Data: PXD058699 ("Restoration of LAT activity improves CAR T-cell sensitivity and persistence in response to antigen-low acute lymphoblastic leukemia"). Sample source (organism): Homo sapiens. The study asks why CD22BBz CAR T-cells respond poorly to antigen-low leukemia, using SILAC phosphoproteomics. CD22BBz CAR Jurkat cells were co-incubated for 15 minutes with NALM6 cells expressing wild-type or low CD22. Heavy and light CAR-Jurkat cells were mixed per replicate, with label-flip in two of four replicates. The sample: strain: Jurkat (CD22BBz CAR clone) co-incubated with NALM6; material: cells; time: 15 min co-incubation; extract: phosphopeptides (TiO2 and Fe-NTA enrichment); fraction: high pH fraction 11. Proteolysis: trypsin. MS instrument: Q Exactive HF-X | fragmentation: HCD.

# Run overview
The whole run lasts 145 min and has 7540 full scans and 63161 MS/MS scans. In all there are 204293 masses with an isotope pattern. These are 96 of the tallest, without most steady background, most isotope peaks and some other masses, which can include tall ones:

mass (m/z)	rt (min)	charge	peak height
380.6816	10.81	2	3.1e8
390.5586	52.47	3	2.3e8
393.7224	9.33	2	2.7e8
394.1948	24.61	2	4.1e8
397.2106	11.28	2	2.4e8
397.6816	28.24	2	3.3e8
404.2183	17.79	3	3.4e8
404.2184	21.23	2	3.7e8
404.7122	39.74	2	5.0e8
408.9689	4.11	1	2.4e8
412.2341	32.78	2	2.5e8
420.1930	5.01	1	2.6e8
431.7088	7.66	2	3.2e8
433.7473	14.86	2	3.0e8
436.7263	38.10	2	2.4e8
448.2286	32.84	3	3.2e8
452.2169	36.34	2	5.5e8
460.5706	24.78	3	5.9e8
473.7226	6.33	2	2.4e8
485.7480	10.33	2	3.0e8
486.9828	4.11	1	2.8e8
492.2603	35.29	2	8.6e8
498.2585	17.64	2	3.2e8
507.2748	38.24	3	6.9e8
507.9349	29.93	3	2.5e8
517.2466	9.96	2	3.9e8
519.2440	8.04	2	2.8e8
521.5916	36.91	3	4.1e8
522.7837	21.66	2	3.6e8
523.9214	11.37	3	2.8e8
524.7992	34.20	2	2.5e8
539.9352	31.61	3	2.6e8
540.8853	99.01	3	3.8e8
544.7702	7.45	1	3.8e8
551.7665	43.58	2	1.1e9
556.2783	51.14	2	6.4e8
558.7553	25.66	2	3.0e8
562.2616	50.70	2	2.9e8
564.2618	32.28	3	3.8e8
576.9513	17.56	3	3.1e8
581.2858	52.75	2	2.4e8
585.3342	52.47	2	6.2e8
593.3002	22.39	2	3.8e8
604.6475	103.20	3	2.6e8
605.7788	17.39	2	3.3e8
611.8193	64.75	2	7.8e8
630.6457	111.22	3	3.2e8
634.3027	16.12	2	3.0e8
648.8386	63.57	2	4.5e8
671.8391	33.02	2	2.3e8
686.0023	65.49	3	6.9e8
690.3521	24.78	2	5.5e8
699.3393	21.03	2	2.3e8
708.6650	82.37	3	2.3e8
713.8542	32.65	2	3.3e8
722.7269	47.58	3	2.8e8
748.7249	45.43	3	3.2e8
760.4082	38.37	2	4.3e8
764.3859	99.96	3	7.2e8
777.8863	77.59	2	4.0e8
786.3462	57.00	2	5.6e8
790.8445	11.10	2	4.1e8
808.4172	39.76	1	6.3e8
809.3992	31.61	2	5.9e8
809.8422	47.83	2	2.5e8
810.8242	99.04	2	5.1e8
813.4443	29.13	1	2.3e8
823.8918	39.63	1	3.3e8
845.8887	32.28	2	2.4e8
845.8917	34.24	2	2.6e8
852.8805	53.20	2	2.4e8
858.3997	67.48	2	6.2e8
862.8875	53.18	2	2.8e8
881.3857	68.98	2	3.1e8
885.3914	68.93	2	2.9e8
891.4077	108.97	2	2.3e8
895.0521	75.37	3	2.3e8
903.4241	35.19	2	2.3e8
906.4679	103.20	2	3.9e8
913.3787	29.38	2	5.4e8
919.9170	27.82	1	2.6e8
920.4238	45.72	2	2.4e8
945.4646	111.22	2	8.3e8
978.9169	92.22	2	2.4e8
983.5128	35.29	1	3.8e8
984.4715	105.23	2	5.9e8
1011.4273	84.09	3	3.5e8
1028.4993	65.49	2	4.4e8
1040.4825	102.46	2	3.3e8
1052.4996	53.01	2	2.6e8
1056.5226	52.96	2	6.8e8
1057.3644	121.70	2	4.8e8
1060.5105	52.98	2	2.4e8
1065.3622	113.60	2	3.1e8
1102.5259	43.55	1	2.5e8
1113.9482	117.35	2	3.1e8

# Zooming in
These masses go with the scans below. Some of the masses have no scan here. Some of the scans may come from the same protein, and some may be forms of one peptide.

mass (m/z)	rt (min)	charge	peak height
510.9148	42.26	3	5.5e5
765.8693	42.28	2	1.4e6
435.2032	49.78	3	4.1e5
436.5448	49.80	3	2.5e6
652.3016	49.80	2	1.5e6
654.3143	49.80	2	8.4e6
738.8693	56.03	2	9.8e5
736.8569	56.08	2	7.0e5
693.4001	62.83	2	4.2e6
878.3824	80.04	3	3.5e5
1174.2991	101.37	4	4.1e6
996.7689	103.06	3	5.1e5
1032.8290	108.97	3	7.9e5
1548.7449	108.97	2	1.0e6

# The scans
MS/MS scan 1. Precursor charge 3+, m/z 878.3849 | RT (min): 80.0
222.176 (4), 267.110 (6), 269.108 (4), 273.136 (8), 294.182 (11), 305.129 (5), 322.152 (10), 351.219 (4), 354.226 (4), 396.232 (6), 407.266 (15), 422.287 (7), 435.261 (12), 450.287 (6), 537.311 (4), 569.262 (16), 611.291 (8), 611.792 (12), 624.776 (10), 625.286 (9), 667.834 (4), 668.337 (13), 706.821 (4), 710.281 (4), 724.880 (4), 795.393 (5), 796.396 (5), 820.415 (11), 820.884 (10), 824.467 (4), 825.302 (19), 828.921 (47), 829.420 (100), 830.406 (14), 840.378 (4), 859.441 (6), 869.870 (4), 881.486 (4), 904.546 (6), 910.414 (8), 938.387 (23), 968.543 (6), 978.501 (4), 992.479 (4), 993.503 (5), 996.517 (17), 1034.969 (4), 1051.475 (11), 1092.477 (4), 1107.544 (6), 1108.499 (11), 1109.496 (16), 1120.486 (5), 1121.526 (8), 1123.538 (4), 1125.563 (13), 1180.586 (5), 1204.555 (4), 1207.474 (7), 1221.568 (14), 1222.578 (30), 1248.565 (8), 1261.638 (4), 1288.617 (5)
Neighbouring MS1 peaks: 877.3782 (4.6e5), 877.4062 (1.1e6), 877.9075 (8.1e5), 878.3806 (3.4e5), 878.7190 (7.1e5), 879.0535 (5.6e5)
Ranking: {"HEQADEDLLS[Phospho]QYENGSSTVVEAK[Label:2H(4)]": 0.75, "HEQADEDLLSQY[Phospho]ENGSSTVVEAK[Label:2H(4)]": 0.15}
Same sequence; the site is what is uncertain.
Source protein: DNA topoisomerase 2-binding protein 1 (TOPBP1, Q92547)
Peak identities, taking the likeliest candidate: 938.387 is b8, 825.302 is b7, 1051.475 is b9, 624.776 is b11-H3PO4^2+, 1248.565 is y22^2+, 450.287 is y4, 1107.544 is y11-NH3, 267.110 is b2, 1120.486 is b10-H3PO4, 222.176 is y2, 881.486 is y9, 351.219 is y3, 824.467 is y8, 978.501 is y10-NH3, 710.281 is b6

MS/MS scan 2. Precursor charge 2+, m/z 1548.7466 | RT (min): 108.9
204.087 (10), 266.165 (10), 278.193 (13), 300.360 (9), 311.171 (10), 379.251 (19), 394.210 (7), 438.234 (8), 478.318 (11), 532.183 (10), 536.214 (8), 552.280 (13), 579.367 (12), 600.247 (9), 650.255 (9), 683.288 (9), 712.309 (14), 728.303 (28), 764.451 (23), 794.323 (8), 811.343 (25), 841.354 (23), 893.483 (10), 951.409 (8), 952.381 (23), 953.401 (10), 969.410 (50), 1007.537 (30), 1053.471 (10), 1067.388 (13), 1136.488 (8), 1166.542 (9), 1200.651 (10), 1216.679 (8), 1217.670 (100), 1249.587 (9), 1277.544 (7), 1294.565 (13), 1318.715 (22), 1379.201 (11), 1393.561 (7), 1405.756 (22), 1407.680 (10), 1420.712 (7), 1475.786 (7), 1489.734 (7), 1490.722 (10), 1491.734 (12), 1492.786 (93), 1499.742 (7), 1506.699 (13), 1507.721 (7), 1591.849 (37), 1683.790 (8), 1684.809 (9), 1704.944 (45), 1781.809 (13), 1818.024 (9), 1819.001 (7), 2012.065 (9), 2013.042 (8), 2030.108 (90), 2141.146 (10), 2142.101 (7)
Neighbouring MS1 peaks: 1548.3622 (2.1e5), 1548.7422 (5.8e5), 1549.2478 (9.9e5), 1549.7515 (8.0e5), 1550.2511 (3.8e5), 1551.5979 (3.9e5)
Ranking: {"SAT[Phospho]PVNC[Carbamidomethyl]EQPDILVSSTPINEGQTVLDK[Label:2H(4)]": 0.65, "S[Phospho]ATPVNC[Carbamidomethyl]EQPDILVSSTPINEGQTVLDK[Label:2H(4)]": 0.30}
Same sequence; the site is what is uncertain.
Source protein: TATA element modulatory factor (TMF1, P82094)
Peak identities, taking the likeliest candidate: 1217.670 is y11, 1492.786 is y14, 2030.108 is y19, 969.410 is b9-H3PO4, 1704.944 is y16, 1591.849 is y15, 1007.537 is y9, 728.303 is int. PVNC[Carbamidomethyl]EQ, 841.354 is b8-H3PO4, 764.451 is y7, 1318.715 is y12, 1405.756 is y13, 379.251 is y3, 712.309 is b7-H3PO4, 1067.388 is b9, 552.280 is b6-H3PO4, 1294.565 is b12-H3PO4, 579.367 is y5, 1379.201 is y25^2+, 478.318 is y4, 311.171 is int. PVN, 893.483 is y8, 532.183 is int. NC[Carbamidomethyl]EQ, 1200.651 is y11-NH3, 1407.680 is b13-H3PO4, 266.165 is y2, 2141.146 is y20-NH3, 1818.024 is y17, 600.247 is int. PVNC[Carbamidomethyl]E, 2012.065 is y19-H2O, 650.255 is b6, 438.234 is b5-H3PO4, 536.214 is b5, 1499.742 is p-H3PO4^2+, 1420.712 is y26-H3PO4^2+

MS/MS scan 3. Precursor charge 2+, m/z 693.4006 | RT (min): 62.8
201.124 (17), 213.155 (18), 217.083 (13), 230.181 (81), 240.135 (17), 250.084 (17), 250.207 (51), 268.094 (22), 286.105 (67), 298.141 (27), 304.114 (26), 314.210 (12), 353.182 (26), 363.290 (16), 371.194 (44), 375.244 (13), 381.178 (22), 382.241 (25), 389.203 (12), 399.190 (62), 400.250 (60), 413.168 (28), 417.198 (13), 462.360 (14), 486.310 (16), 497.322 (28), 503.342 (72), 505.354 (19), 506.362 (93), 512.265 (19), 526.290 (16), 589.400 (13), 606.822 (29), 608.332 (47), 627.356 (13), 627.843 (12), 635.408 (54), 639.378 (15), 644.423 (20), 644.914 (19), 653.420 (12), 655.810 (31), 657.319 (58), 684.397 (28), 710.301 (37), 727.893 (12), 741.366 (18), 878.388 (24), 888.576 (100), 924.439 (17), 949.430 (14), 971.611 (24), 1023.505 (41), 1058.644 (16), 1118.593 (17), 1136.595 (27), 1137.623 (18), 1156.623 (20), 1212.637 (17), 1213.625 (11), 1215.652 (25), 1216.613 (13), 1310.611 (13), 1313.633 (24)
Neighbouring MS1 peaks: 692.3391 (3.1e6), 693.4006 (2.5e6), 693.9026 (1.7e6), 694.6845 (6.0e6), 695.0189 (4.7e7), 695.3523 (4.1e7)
Ranking: {"K[Label:2H(4)]PST[Phospho]PLSEVIVK[Label:2H(4)]": 0.50, "K[Label:2H(4)]PS[Phospho]TPLSEVIVK[Label:2H(4)]": 0.05, "something unlisted": 0.45}
Same sequence; the site is what is uncertain.
Source protein: DNA topoisomerase 2-binding protein 1 (TOPBP1, Q92547), if the peptide is right
Peak identities, taking the likeliest candidate: 888.576 is y8, 230.181 is b2, 400.250 is b4-H3PO4, 250.207 is y2, 1023.505 is b9, 684.397 is p-H2O^2+, 1136.595 is b10, 971.611 is y9-H3PO4, 1156.623 is y10, 512.265 is b9^2+, 213.155 is b2-NH3, 1118.593 is b10-H2O, 924.439 is b8, 526.290 is y9-H2O^2+, 1058.644 is y10-H3PO4, 363.290 is y3, 486.310 is y9-H3PO4^2+, 639.378 is int. PLSEVI, 462.360 is y4, 389.203 is b7-H2O^2+

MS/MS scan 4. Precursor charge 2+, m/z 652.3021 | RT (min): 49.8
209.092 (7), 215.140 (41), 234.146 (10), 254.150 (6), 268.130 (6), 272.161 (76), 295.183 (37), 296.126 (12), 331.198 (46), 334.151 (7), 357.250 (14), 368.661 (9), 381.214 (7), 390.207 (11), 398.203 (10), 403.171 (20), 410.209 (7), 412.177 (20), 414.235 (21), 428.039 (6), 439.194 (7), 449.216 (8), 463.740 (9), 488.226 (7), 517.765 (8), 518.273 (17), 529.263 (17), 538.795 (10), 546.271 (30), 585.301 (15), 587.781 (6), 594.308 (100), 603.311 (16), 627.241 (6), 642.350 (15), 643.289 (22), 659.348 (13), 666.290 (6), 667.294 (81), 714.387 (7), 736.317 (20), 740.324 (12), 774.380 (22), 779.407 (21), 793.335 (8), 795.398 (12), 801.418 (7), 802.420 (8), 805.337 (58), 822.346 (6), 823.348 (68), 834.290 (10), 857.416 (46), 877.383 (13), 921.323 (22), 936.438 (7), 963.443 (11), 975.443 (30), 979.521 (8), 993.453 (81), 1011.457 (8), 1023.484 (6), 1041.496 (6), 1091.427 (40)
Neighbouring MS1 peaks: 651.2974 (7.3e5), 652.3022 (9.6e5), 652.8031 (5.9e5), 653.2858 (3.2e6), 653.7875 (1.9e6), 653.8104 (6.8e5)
Ranking: {"EPSLHLDT[Phospho]PSK": 0.99}
Source protein: DNA topoisomerase 2-binding protein 1 (TOPBP1, Q92547)
Peak identities: 331.198 is y3, 546.271 is b5-H2O, 643.289 is p-H2O^2+, 774.380 is b7-H2O, 414.235 is y4-H3PO4, 779.407 is y7-H3PO4, 529.263 is y5-H3PO4, 603.311 is p-H3PO4^2+, 642.350 is y6-H3PO4, 877.383 is y7, 659.348 is b6-H2O, 296.126 is b3-H2O, 740.324 is y6, 390.207 is y7-H3PO4^2+, 234.146 is y2, 538.795 is y10-H3PO4^2+, 979.521 is y9-H3PO4, 209.092 is b2-H2O, 439.194 is y7^2+, 627.241 is y5, 587.781 is y10^2+

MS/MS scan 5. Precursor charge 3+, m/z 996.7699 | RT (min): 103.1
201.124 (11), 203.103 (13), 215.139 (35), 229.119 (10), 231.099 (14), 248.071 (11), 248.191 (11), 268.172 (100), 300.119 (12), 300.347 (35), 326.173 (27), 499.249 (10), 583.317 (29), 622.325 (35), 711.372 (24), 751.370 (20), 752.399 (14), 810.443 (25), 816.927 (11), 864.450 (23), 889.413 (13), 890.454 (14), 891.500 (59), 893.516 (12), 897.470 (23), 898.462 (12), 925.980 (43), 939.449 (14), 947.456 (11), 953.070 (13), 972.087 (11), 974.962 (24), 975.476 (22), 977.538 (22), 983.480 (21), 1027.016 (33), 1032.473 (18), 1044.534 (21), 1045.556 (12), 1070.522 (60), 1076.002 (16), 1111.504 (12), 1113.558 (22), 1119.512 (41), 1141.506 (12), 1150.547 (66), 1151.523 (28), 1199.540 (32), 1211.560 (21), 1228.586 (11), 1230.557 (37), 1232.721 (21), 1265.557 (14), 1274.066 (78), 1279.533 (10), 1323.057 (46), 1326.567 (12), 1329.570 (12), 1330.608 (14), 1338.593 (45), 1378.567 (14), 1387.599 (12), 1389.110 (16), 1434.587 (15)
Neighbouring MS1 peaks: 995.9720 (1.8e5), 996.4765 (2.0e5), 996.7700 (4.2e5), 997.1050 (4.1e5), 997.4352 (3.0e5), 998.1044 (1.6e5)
Ranking: {"LTESC[Carbamidomethyl]C[Carbamidomethyl]SSDAFER[Label:13C(6)]IDS[Phospho]FSVQSLDSR[Label:13C(6)]": 0.95}
Source protein: TATA element modulatory factor (TMF1, P82094)
Peak identities: 268.172 is y2, 1274.066 is y22-H3PO4^2+, 1150.547 is y20-H3PO4^2+, 1070.522 is y19-H3PO4^2+, 1323.057 is y22^2+, 1338.593 is y23-H3PO4^2+, 925.980 is y16-H3PO4^2+, 1119.512 is y19^2+, 1230.557 is y21-H3PO4^2+, 215.139 is b2, 1027.016 is y18-H3PO4^2+, 1199.540 is y20^2+, 583.317 is y5, 326.173 is b3-H2O, 810.443 is y7, 711.372 is y6, 974.962 is y16^2+, 897.470 is y8, 1113.558 is y10-H3PO4, 1211.560 is y10, 983.480 is y17-H3PO4^2+, 1044.534 is y9, 1032.473 is y17^2+, 1389.110 is y24-H3PO4^2+, 1076.002 is y18^2+, 1378.567 is y23-H2O^2+, 231.099 is int. TE, 890.454 is y15-H3PO4^2+, 939.449 is y15^2+, 752.399 is y13-H3PO4^2+, 203.103 is int. TE-CO, 1326.567 is y11, 1387.599 is y23^2+, 1228.586 is y11-H3PO4, 816.927 is y14-H3PO4^2+, 201.124 is int. SL, 248.071 is int. SC[Carbamidomethyl], 1279.533 is y21^2+, 229.119 is int. ID

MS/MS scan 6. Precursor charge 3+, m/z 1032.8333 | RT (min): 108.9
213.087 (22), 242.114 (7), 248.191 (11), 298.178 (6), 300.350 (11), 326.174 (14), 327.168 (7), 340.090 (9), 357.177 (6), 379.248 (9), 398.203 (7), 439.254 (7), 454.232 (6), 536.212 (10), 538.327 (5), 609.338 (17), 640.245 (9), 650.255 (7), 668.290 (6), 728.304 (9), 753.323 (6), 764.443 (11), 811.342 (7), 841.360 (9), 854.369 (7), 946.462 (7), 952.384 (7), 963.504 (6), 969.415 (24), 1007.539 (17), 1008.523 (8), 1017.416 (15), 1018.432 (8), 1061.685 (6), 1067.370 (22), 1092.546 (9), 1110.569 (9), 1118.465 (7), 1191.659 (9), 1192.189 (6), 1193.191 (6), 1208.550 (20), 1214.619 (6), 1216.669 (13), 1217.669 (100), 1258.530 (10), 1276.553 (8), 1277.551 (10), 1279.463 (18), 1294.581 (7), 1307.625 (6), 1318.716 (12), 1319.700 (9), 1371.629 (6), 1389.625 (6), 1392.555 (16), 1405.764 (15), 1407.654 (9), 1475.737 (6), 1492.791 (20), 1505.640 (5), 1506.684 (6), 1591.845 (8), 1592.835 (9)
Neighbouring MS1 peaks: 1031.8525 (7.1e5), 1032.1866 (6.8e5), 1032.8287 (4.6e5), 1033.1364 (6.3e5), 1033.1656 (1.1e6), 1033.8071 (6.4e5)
Ranking: {"S[Phospho]ATPVNC[Carbamidomethyl]EQPDILVSSTPINEGQTVLDK[Label:2H(4)]": 0.55, "SAT[Phospho]PVNC[Carbamidomethyl]EQPDILVSSTPINEGQTVLDK[Label:2H(4)]": 0.40}
Same sequence; the site is what is uncertain.
Source protein: TATA element modulatory factor (TMF1, P82094)
Peak identities, taking the likeliest candidate: 1217.669 is y11, 969.415 is b9-H3PO4, 1067.370 is b9, 213.087 is int. PD, 1492.791 is y14, 1279.463 is b11, 609.338 is y11^2+, 1007.539 is y9, 1392.555 is b12, 1405.764 is y13, 326.174 is int. PDI, 1318.716 is y12, 764.443 is y7, 536.212 is b5, 379.248 is y3, 728.304 is int. PVNC[Carbamidomethyl]EQ, 1592.835 is y15 M+1, 1407.654 is b13-H3PO4, 841.360 is b8-H3PO4, 340.090 is b3, 1591.845 is y15, 650.255 is b6, 439.254 is int. PDIL, 242.114 is b3-H3PO4, 1294.581 is b12-H3PO4, 298.178 is int. TPV, 454.232 is int. QPDI, 1475.737 is y14-NH3, 357.177 is int. INE, 1505.640 is b13, 538.327 is int. PDILV

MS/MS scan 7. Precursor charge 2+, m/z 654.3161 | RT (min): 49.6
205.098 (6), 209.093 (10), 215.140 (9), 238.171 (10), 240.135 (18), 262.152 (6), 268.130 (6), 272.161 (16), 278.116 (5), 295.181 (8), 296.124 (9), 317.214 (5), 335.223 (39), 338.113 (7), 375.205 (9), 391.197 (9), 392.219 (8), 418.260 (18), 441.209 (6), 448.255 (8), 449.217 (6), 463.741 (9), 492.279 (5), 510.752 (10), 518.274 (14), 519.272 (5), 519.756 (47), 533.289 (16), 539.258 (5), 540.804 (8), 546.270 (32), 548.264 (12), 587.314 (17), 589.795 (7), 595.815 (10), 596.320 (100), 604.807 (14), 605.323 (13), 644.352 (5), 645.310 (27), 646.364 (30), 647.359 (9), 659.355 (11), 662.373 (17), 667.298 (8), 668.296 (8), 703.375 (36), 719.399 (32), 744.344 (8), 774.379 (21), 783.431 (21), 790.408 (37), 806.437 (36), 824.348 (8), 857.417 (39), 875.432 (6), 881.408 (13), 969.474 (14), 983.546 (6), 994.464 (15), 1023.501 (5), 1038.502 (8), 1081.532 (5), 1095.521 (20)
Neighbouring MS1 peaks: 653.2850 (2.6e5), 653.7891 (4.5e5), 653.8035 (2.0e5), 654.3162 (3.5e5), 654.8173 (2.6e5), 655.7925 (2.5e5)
Relative to scan 4, this peptide measures about 4.03 Da heavier. Moved by the same mass, divided by the ion's charge: that scan's y2 to 238.171, y3 to 335.223, y6 to 744.344, y7 to 881.408, y7^2+ to 441.209.
Ranking: {"EPSLHLDT[Phospho]PSK[Label:2H(4)]": 0.99}
Source protein: DNA topoisomerase 2-binding protein 1 (TOPBP1, Q92547)
Peak identities: 335.223 is y3, 546.270 is b5-H2O, 646.364 is y6-H3PO4, 645.310 is p-H2O^2+, 774.379 is b7-H2O, 783.431 is y7-H3PO4, 418.260 is y4-H3PO4, 533.289 is y5-H3PO4, 605.323 is p-H3PO4^2+, 881.408 is y7, 659.355 is b6-H2O, 238.171 is y2, 209.093 is b2-H2O, 296.124 is b3-H2O, 392.219 is y7-H3PO4^2+, 540.804 is y10-H3PO4^2+, 744.344 is y6, 589.795 is y10^2+, 441.209 is y7^2+, 983.546 is y9-H3PO4, 875.432 is b8-H3PO4, 492.279 is y9-H3PO4^2+, 317.214 is y3-H2O, 1081.532 is y9

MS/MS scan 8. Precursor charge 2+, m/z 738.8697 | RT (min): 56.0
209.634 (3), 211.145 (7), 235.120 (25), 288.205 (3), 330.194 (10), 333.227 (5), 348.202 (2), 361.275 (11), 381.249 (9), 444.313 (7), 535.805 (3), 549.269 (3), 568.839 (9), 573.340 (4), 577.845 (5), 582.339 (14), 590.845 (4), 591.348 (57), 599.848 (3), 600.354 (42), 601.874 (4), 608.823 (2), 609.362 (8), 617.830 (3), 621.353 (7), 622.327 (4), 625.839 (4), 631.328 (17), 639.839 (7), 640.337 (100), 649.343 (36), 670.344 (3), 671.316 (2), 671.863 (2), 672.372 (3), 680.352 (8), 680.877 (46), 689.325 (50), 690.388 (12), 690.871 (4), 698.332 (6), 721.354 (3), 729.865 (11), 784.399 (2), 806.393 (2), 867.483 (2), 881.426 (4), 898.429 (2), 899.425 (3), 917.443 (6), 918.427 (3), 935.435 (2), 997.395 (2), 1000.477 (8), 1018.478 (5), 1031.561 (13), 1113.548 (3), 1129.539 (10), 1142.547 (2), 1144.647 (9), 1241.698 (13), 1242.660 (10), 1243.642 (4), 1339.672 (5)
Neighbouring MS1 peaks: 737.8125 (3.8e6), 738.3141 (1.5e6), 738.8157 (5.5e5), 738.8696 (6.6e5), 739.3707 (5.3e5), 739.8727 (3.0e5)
Ranking: {"HPISEELET[Phospho]PIK[Label:2H(4)]": 0.98}
Source protein: DNA topoisomerase 2-binding protein 1 (TOPBP1, Q92547)
Peak identities: 235.120 is b2, 1031.561 is y9-H3PO4, 1241.698 is y11-H3PO4, 729.865 is p-H2O^2+, 361.275 is y3, 1129.539 is y9, 330.194 is b3-H2O, 1144.647 is y10-H3PO4, 444.313 is y4-H3PO4, 621.353 is y11-H3PO4^2+, 917.443 is b8-H2O, 1339.672 is y11, 1018.478 is b9-H3PO4, 670.344 is y11^2+, 348.202 is b3, 806.393 is b7, 935.435 is b8

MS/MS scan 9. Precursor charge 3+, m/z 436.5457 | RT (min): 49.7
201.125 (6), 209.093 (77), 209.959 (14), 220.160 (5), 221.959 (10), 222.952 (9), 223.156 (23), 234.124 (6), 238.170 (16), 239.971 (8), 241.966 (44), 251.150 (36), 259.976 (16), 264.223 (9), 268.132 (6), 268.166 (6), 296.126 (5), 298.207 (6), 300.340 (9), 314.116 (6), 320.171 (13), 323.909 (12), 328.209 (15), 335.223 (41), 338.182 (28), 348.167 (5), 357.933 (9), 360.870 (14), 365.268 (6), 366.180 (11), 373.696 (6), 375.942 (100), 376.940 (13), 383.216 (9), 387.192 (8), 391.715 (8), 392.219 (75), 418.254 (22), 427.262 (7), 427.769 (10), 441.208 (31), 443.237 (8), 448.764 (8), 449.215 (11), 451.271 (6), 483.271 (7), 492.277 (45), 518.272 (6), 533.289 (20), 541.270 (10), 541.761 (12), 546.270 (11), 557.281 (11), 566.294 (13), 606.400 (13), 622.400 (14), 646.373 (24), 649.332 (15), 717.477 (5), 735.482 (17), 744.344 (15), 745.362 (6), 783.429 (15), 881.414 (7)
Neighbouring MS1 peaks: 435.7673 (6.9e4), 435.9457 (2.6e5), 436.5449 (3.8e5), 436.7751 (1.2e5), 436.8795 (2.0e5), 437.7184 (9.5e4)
The same neutral mass as scan 7, at another charge and at about the same time. Recurring here: that scan's y2, y3, y6, y7 and y7^2+.
Ranking: {"EPSLHLDT[Phospho]PSK[Label:2H(4)]": 0.99}
Source protein: DNA topoisomerase 2-binding protein 1 (TOPBP1, Q92547)
Peak identities: 209.093 is b2-H2O, 392.219 is y7-H3PO4^2+, 492.277 is y9-H3PO4^2+, 335.223 is y3, 251.150 is int. LH, 441.208 is y7^2+, 338.182 is int. SLH, 646.373 is y6-H3PO4, 223.156 is int. LH-CO, 418.254 is y4-H3PO4, 533.289 is y5-H3PO4, 238.170 is y2, 744.344 is y6, 783.429 is y7-H3PO4, 320.171 is int. SLH-H2O, 546.270 is b5-H2O, 366.180 is int. HLD, 541.270 is y9^2+, 448.764 is y8-H3PO4^2+, 881.414 is y7, 201.125 is int. SL, 296.126 is b3-H2O, 220.160 is y2-H2O

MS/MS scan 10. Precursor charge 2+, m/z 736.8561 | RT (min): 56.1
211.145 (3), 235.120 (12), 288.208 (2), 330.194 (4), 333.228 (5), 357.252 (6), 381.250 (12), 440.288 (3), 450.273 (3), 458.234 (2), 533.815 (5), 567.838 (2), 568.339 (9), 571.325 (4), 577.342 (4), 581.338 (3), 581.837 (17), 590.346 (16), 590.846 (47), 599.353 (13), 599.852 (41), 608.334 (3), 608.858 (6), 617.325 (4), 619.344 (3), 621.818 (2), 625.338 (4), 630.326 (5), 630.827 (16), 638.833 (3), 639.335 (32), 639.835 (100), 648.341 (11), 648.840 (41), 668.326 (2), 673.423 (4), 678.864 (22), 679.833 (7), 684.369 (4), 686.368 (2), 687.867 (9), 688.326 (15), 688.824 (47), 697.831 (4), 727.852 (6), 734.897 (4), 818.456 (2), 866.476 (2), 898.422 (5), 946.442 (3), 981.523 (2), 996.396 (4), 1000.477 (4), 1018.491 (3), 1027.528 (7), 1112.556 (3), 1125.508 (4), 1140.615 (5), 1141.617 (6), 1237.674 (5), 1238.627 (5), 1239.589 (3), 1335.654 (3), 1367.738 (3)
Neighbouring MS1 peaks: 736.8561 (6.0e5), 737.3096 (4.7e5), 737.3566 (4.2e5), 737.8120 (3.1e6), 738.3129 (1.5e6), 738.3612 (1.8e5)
Compared with scan 8, the neutral mass is about 4.03 Da lighter. The peaks in common include that scan's b2. Shifted by that mass, divided by the ion's charge: that scan's y3 to 357.252, y9 to 1125.508, y11 to 1335.654, y11^2+ to 668.326.
Ranking: {"HPISEELET[Phospho]PIK": 0.55, "HPIS[Phospho]EELETPIK": 0.35}
Same sequence; the site is what is uncertain.
Source protein: DNA topoisomerase 2-binding protein 1 (TOPBP1, Q92547)
Peak identities, taking the likeliest candidate: 235.120 is b2, 687.867 is p-H3PO4^2+, 1027.528 is y9-H3PO4, 1141.617 is y10-H3PO4 M+1, 727.852 is p-H2O^2+, 357.252 is y3, 1140.615 is y10-H3PO4, 1237.674 is y11-H3PO4, 330.194 is b3-H2O, 1125.508 is y9, 619.344 is y11-H3PO4^2+, 440.288 is y4-H3PO4, 1335.654 is y11, 1018.491 is b9-H3PO4, 668.326 is y11^2+

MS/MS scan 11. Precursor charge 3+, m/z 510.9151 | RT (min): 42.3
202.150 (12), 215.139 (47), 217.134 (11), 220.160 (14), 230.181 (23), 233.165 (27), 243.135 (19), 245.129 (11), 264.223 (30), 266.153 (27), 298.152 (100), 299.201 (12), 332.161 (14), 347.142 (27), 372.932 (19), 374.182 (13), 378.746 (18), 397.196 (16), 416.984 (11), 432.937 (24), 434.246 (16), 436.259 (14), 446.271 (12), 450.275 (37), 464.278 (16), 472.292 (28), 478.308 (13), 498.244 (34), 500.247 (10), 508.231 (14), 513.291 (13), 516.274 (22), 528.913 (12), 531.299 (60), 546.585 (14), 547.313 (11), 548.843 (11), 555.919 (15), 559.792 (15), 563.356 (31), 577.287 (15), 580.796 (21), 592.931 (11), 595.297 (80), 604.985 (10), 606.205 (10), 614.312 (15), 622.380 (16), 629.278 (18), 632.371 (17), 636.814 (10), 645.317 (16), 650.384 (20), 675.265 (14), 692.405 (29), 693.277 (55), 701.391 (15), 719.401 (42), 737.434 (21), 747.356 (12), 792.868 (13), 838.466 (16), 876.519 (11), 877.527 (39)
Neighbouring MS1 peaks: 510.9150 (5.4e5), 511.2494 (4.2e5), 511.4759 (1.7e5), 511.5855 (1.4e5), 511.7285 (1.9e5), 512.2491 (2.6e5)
Ranking: {"K[Label:2H(4)]PFSVSSTPTM[Oxidation]S[Phospho]R[Label:13C(6)]": 0.95}
Source protein: TATA element modulatory factor (TMF1, P82094)
Peak identities: 298.152 is y5-H3PO4^2+, 595.297 is y5-H3PO4, 693.277 is y5, 719.401 is b7-H2O, 498.244 is y4-H3PO4, 563.356 is b5, 347.142 is y5^2+, 230.181 is b2, 650.384 is b6, 629.278 is y5-CH4SO, 632.371 is b6-H2O, 838.466 is b8, 397.196 is y3-H3PO4, 464.278 is b4, 675.265 is y5-H2O, 332.161 is int. PFS, 446.271 is b4-H2O

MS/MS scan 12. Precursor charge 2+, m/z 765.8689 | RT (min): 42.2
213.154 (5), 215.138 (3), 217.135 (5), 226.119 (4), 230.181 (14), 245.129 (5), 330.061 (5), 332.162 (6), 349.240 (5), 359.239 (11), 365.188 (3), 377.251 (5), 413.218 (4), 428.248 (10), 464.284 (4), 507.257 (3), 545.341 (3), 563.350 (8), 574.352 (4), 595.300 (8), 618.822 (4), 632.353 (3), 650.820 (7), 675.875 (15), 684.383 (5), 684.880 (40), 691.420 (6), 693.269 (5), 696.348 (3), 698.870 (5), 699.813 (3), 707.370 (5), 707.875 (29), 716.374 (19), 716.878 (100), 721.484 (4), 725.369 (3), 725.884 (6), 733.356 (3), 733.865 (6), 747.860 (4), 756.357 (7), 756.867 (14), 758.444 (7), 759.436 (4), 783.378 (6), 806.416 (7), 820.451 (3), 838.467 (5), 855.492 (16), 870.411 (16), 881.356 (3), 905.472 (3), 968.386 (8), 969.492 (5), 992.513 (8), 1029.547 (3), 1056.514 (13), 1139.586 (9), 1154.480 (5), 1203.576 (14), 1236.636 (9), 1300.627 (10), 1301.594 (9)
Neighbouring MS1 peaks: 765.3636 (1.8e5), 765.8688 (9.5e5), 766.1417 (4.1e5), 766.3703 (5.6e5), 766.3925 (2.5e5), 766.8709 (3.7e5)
The same neutral mass as scan 11, in a different charge state and at about the same time. Shared peaks include that scan's b2, b4, b5, b8 and y5.
Ranking: {"K[Label:2H(4)]PFSVSSTPTM[Oxidation]S[Phospho]R[Label:13C(6)]": 0.60, "K[Label:2H(4)]PFSVSSTPT[Phospho]M[Oxidation]SR[Label:13C(6)]": 0.35}
Same sequence; the site is what is uncertain.
Source protein: TATA element modulatory factor (TMF1, P82094)
Peak identities, taking the likeliest candidate: 716.878 is p-H3PO4^2+, 870.411 is y8-H3PO4, 230.181 is b2, 756.867 is p-H2O^2+, 1203.576 is y11-H3PO4, 1056.514 is y10-H3PO4, 359.239 is b3-H2O, 1300.627 is y12-H3PO4, 595.300 is y5-H3PO4, 563.350 is b5, 968.386 is y8, 650.820 is y12-H3PO4^2+, 783.378 is y7-H3PO4, 733.865 is p-CH4SO^2+, 332.162 is int. PFS, 377.251 is b3, 245.129 is int. PF, 969.492 is y9-H3PO4, 1154.480 is y10, 213.154 is b2-NH3, 693.269 is y5, 838.467 is b8, 217.135 is int. PF-CO, 464.284 is b4, 696.348 is y6-H3PO4, 545.341 is b5-H2O, 699.813 is y12^2+, 881.356 is y7, 820.451 is b8-H2O

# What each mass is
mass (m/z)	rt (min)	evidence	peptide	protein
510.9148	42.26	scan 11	K[Label:2H(4)]PFSVSSTPTM[Oxidation]S[Phospho]R[Label:13C(6)]	TMF1
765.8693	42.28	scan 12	K[Label:2H(4)]PFSVSSTPTM[Oxidation]S[Phospho]R[Label:13C(6)] (site uncertain)	TMF1
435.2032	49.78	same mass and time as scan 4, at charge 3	EPSLHLDT[Phospho]PSK	TOPBP1
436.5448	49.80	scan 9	EPSLHLDT[Phospho]PSK[Label:2H(4)]	TOPBP1
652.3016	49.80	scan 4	EPSLHLDT[Phospho]PSK	TOPBP1
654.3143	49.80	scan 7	EPSLHLDT[Phospho]PSK[Label:2H(4)]	TOPBP1
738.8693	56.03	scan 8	HPISEELET[Phospho]PIK[Label:2H(4)]	TOPBP1
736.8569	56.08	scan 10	HPISEELET[Phospho]PIK (site uncertain)	TOPBP1
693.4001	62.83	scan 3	K[Label:2H(4)]PST[Phospho]PLSEVIVK[Label:2H(4)] (uncertain)	TOPBP1, if the peptide is right
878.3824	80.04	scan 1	HEQADEDLLS[Phospho]QYENGSSTVVEAK[Label:2H(4)] (site uncertain)	TOPBP1
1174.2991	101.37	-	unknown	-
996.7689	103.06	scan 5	LTESC[Carbamidomethyl]C[Carbamidomethyl]SSDAFER[Label:13C(6)]IDS[Phospho]FSVQSLDSR[Label:13C(6)]	TMF1
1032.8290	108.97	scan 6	S[Phospho]ATPVNC[Carbamidomethyl]EQPDILVSSTPINEGQTVLDK[Label:2H(4)] (site uncertain)	TMF1
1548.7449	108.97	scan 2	SAT[Phospho]PVNC[Carbamidomethyl]EQPDILVSSTPINEGQTVLDK[Label:2H(4)] (site uncertain)	TMF1

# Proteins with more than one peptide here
- Scans 1, 4, 7, 8, 9 and 10: 3 peptides of DNA topoisomerase 2-binding protein 1 (TOPBP1, Q92547). These scans cover residues 483-505, 815-825 and 1213-1224 of its 1522 residues. Scan 3 may belong here too.
- Scans 2, 5, 6, 11 and 12: 3 peptides of TATA element modulatory factor (TMF1, P82094). These scans cover residues 313-337, 399-426 and 922-934 of its 1093 residues.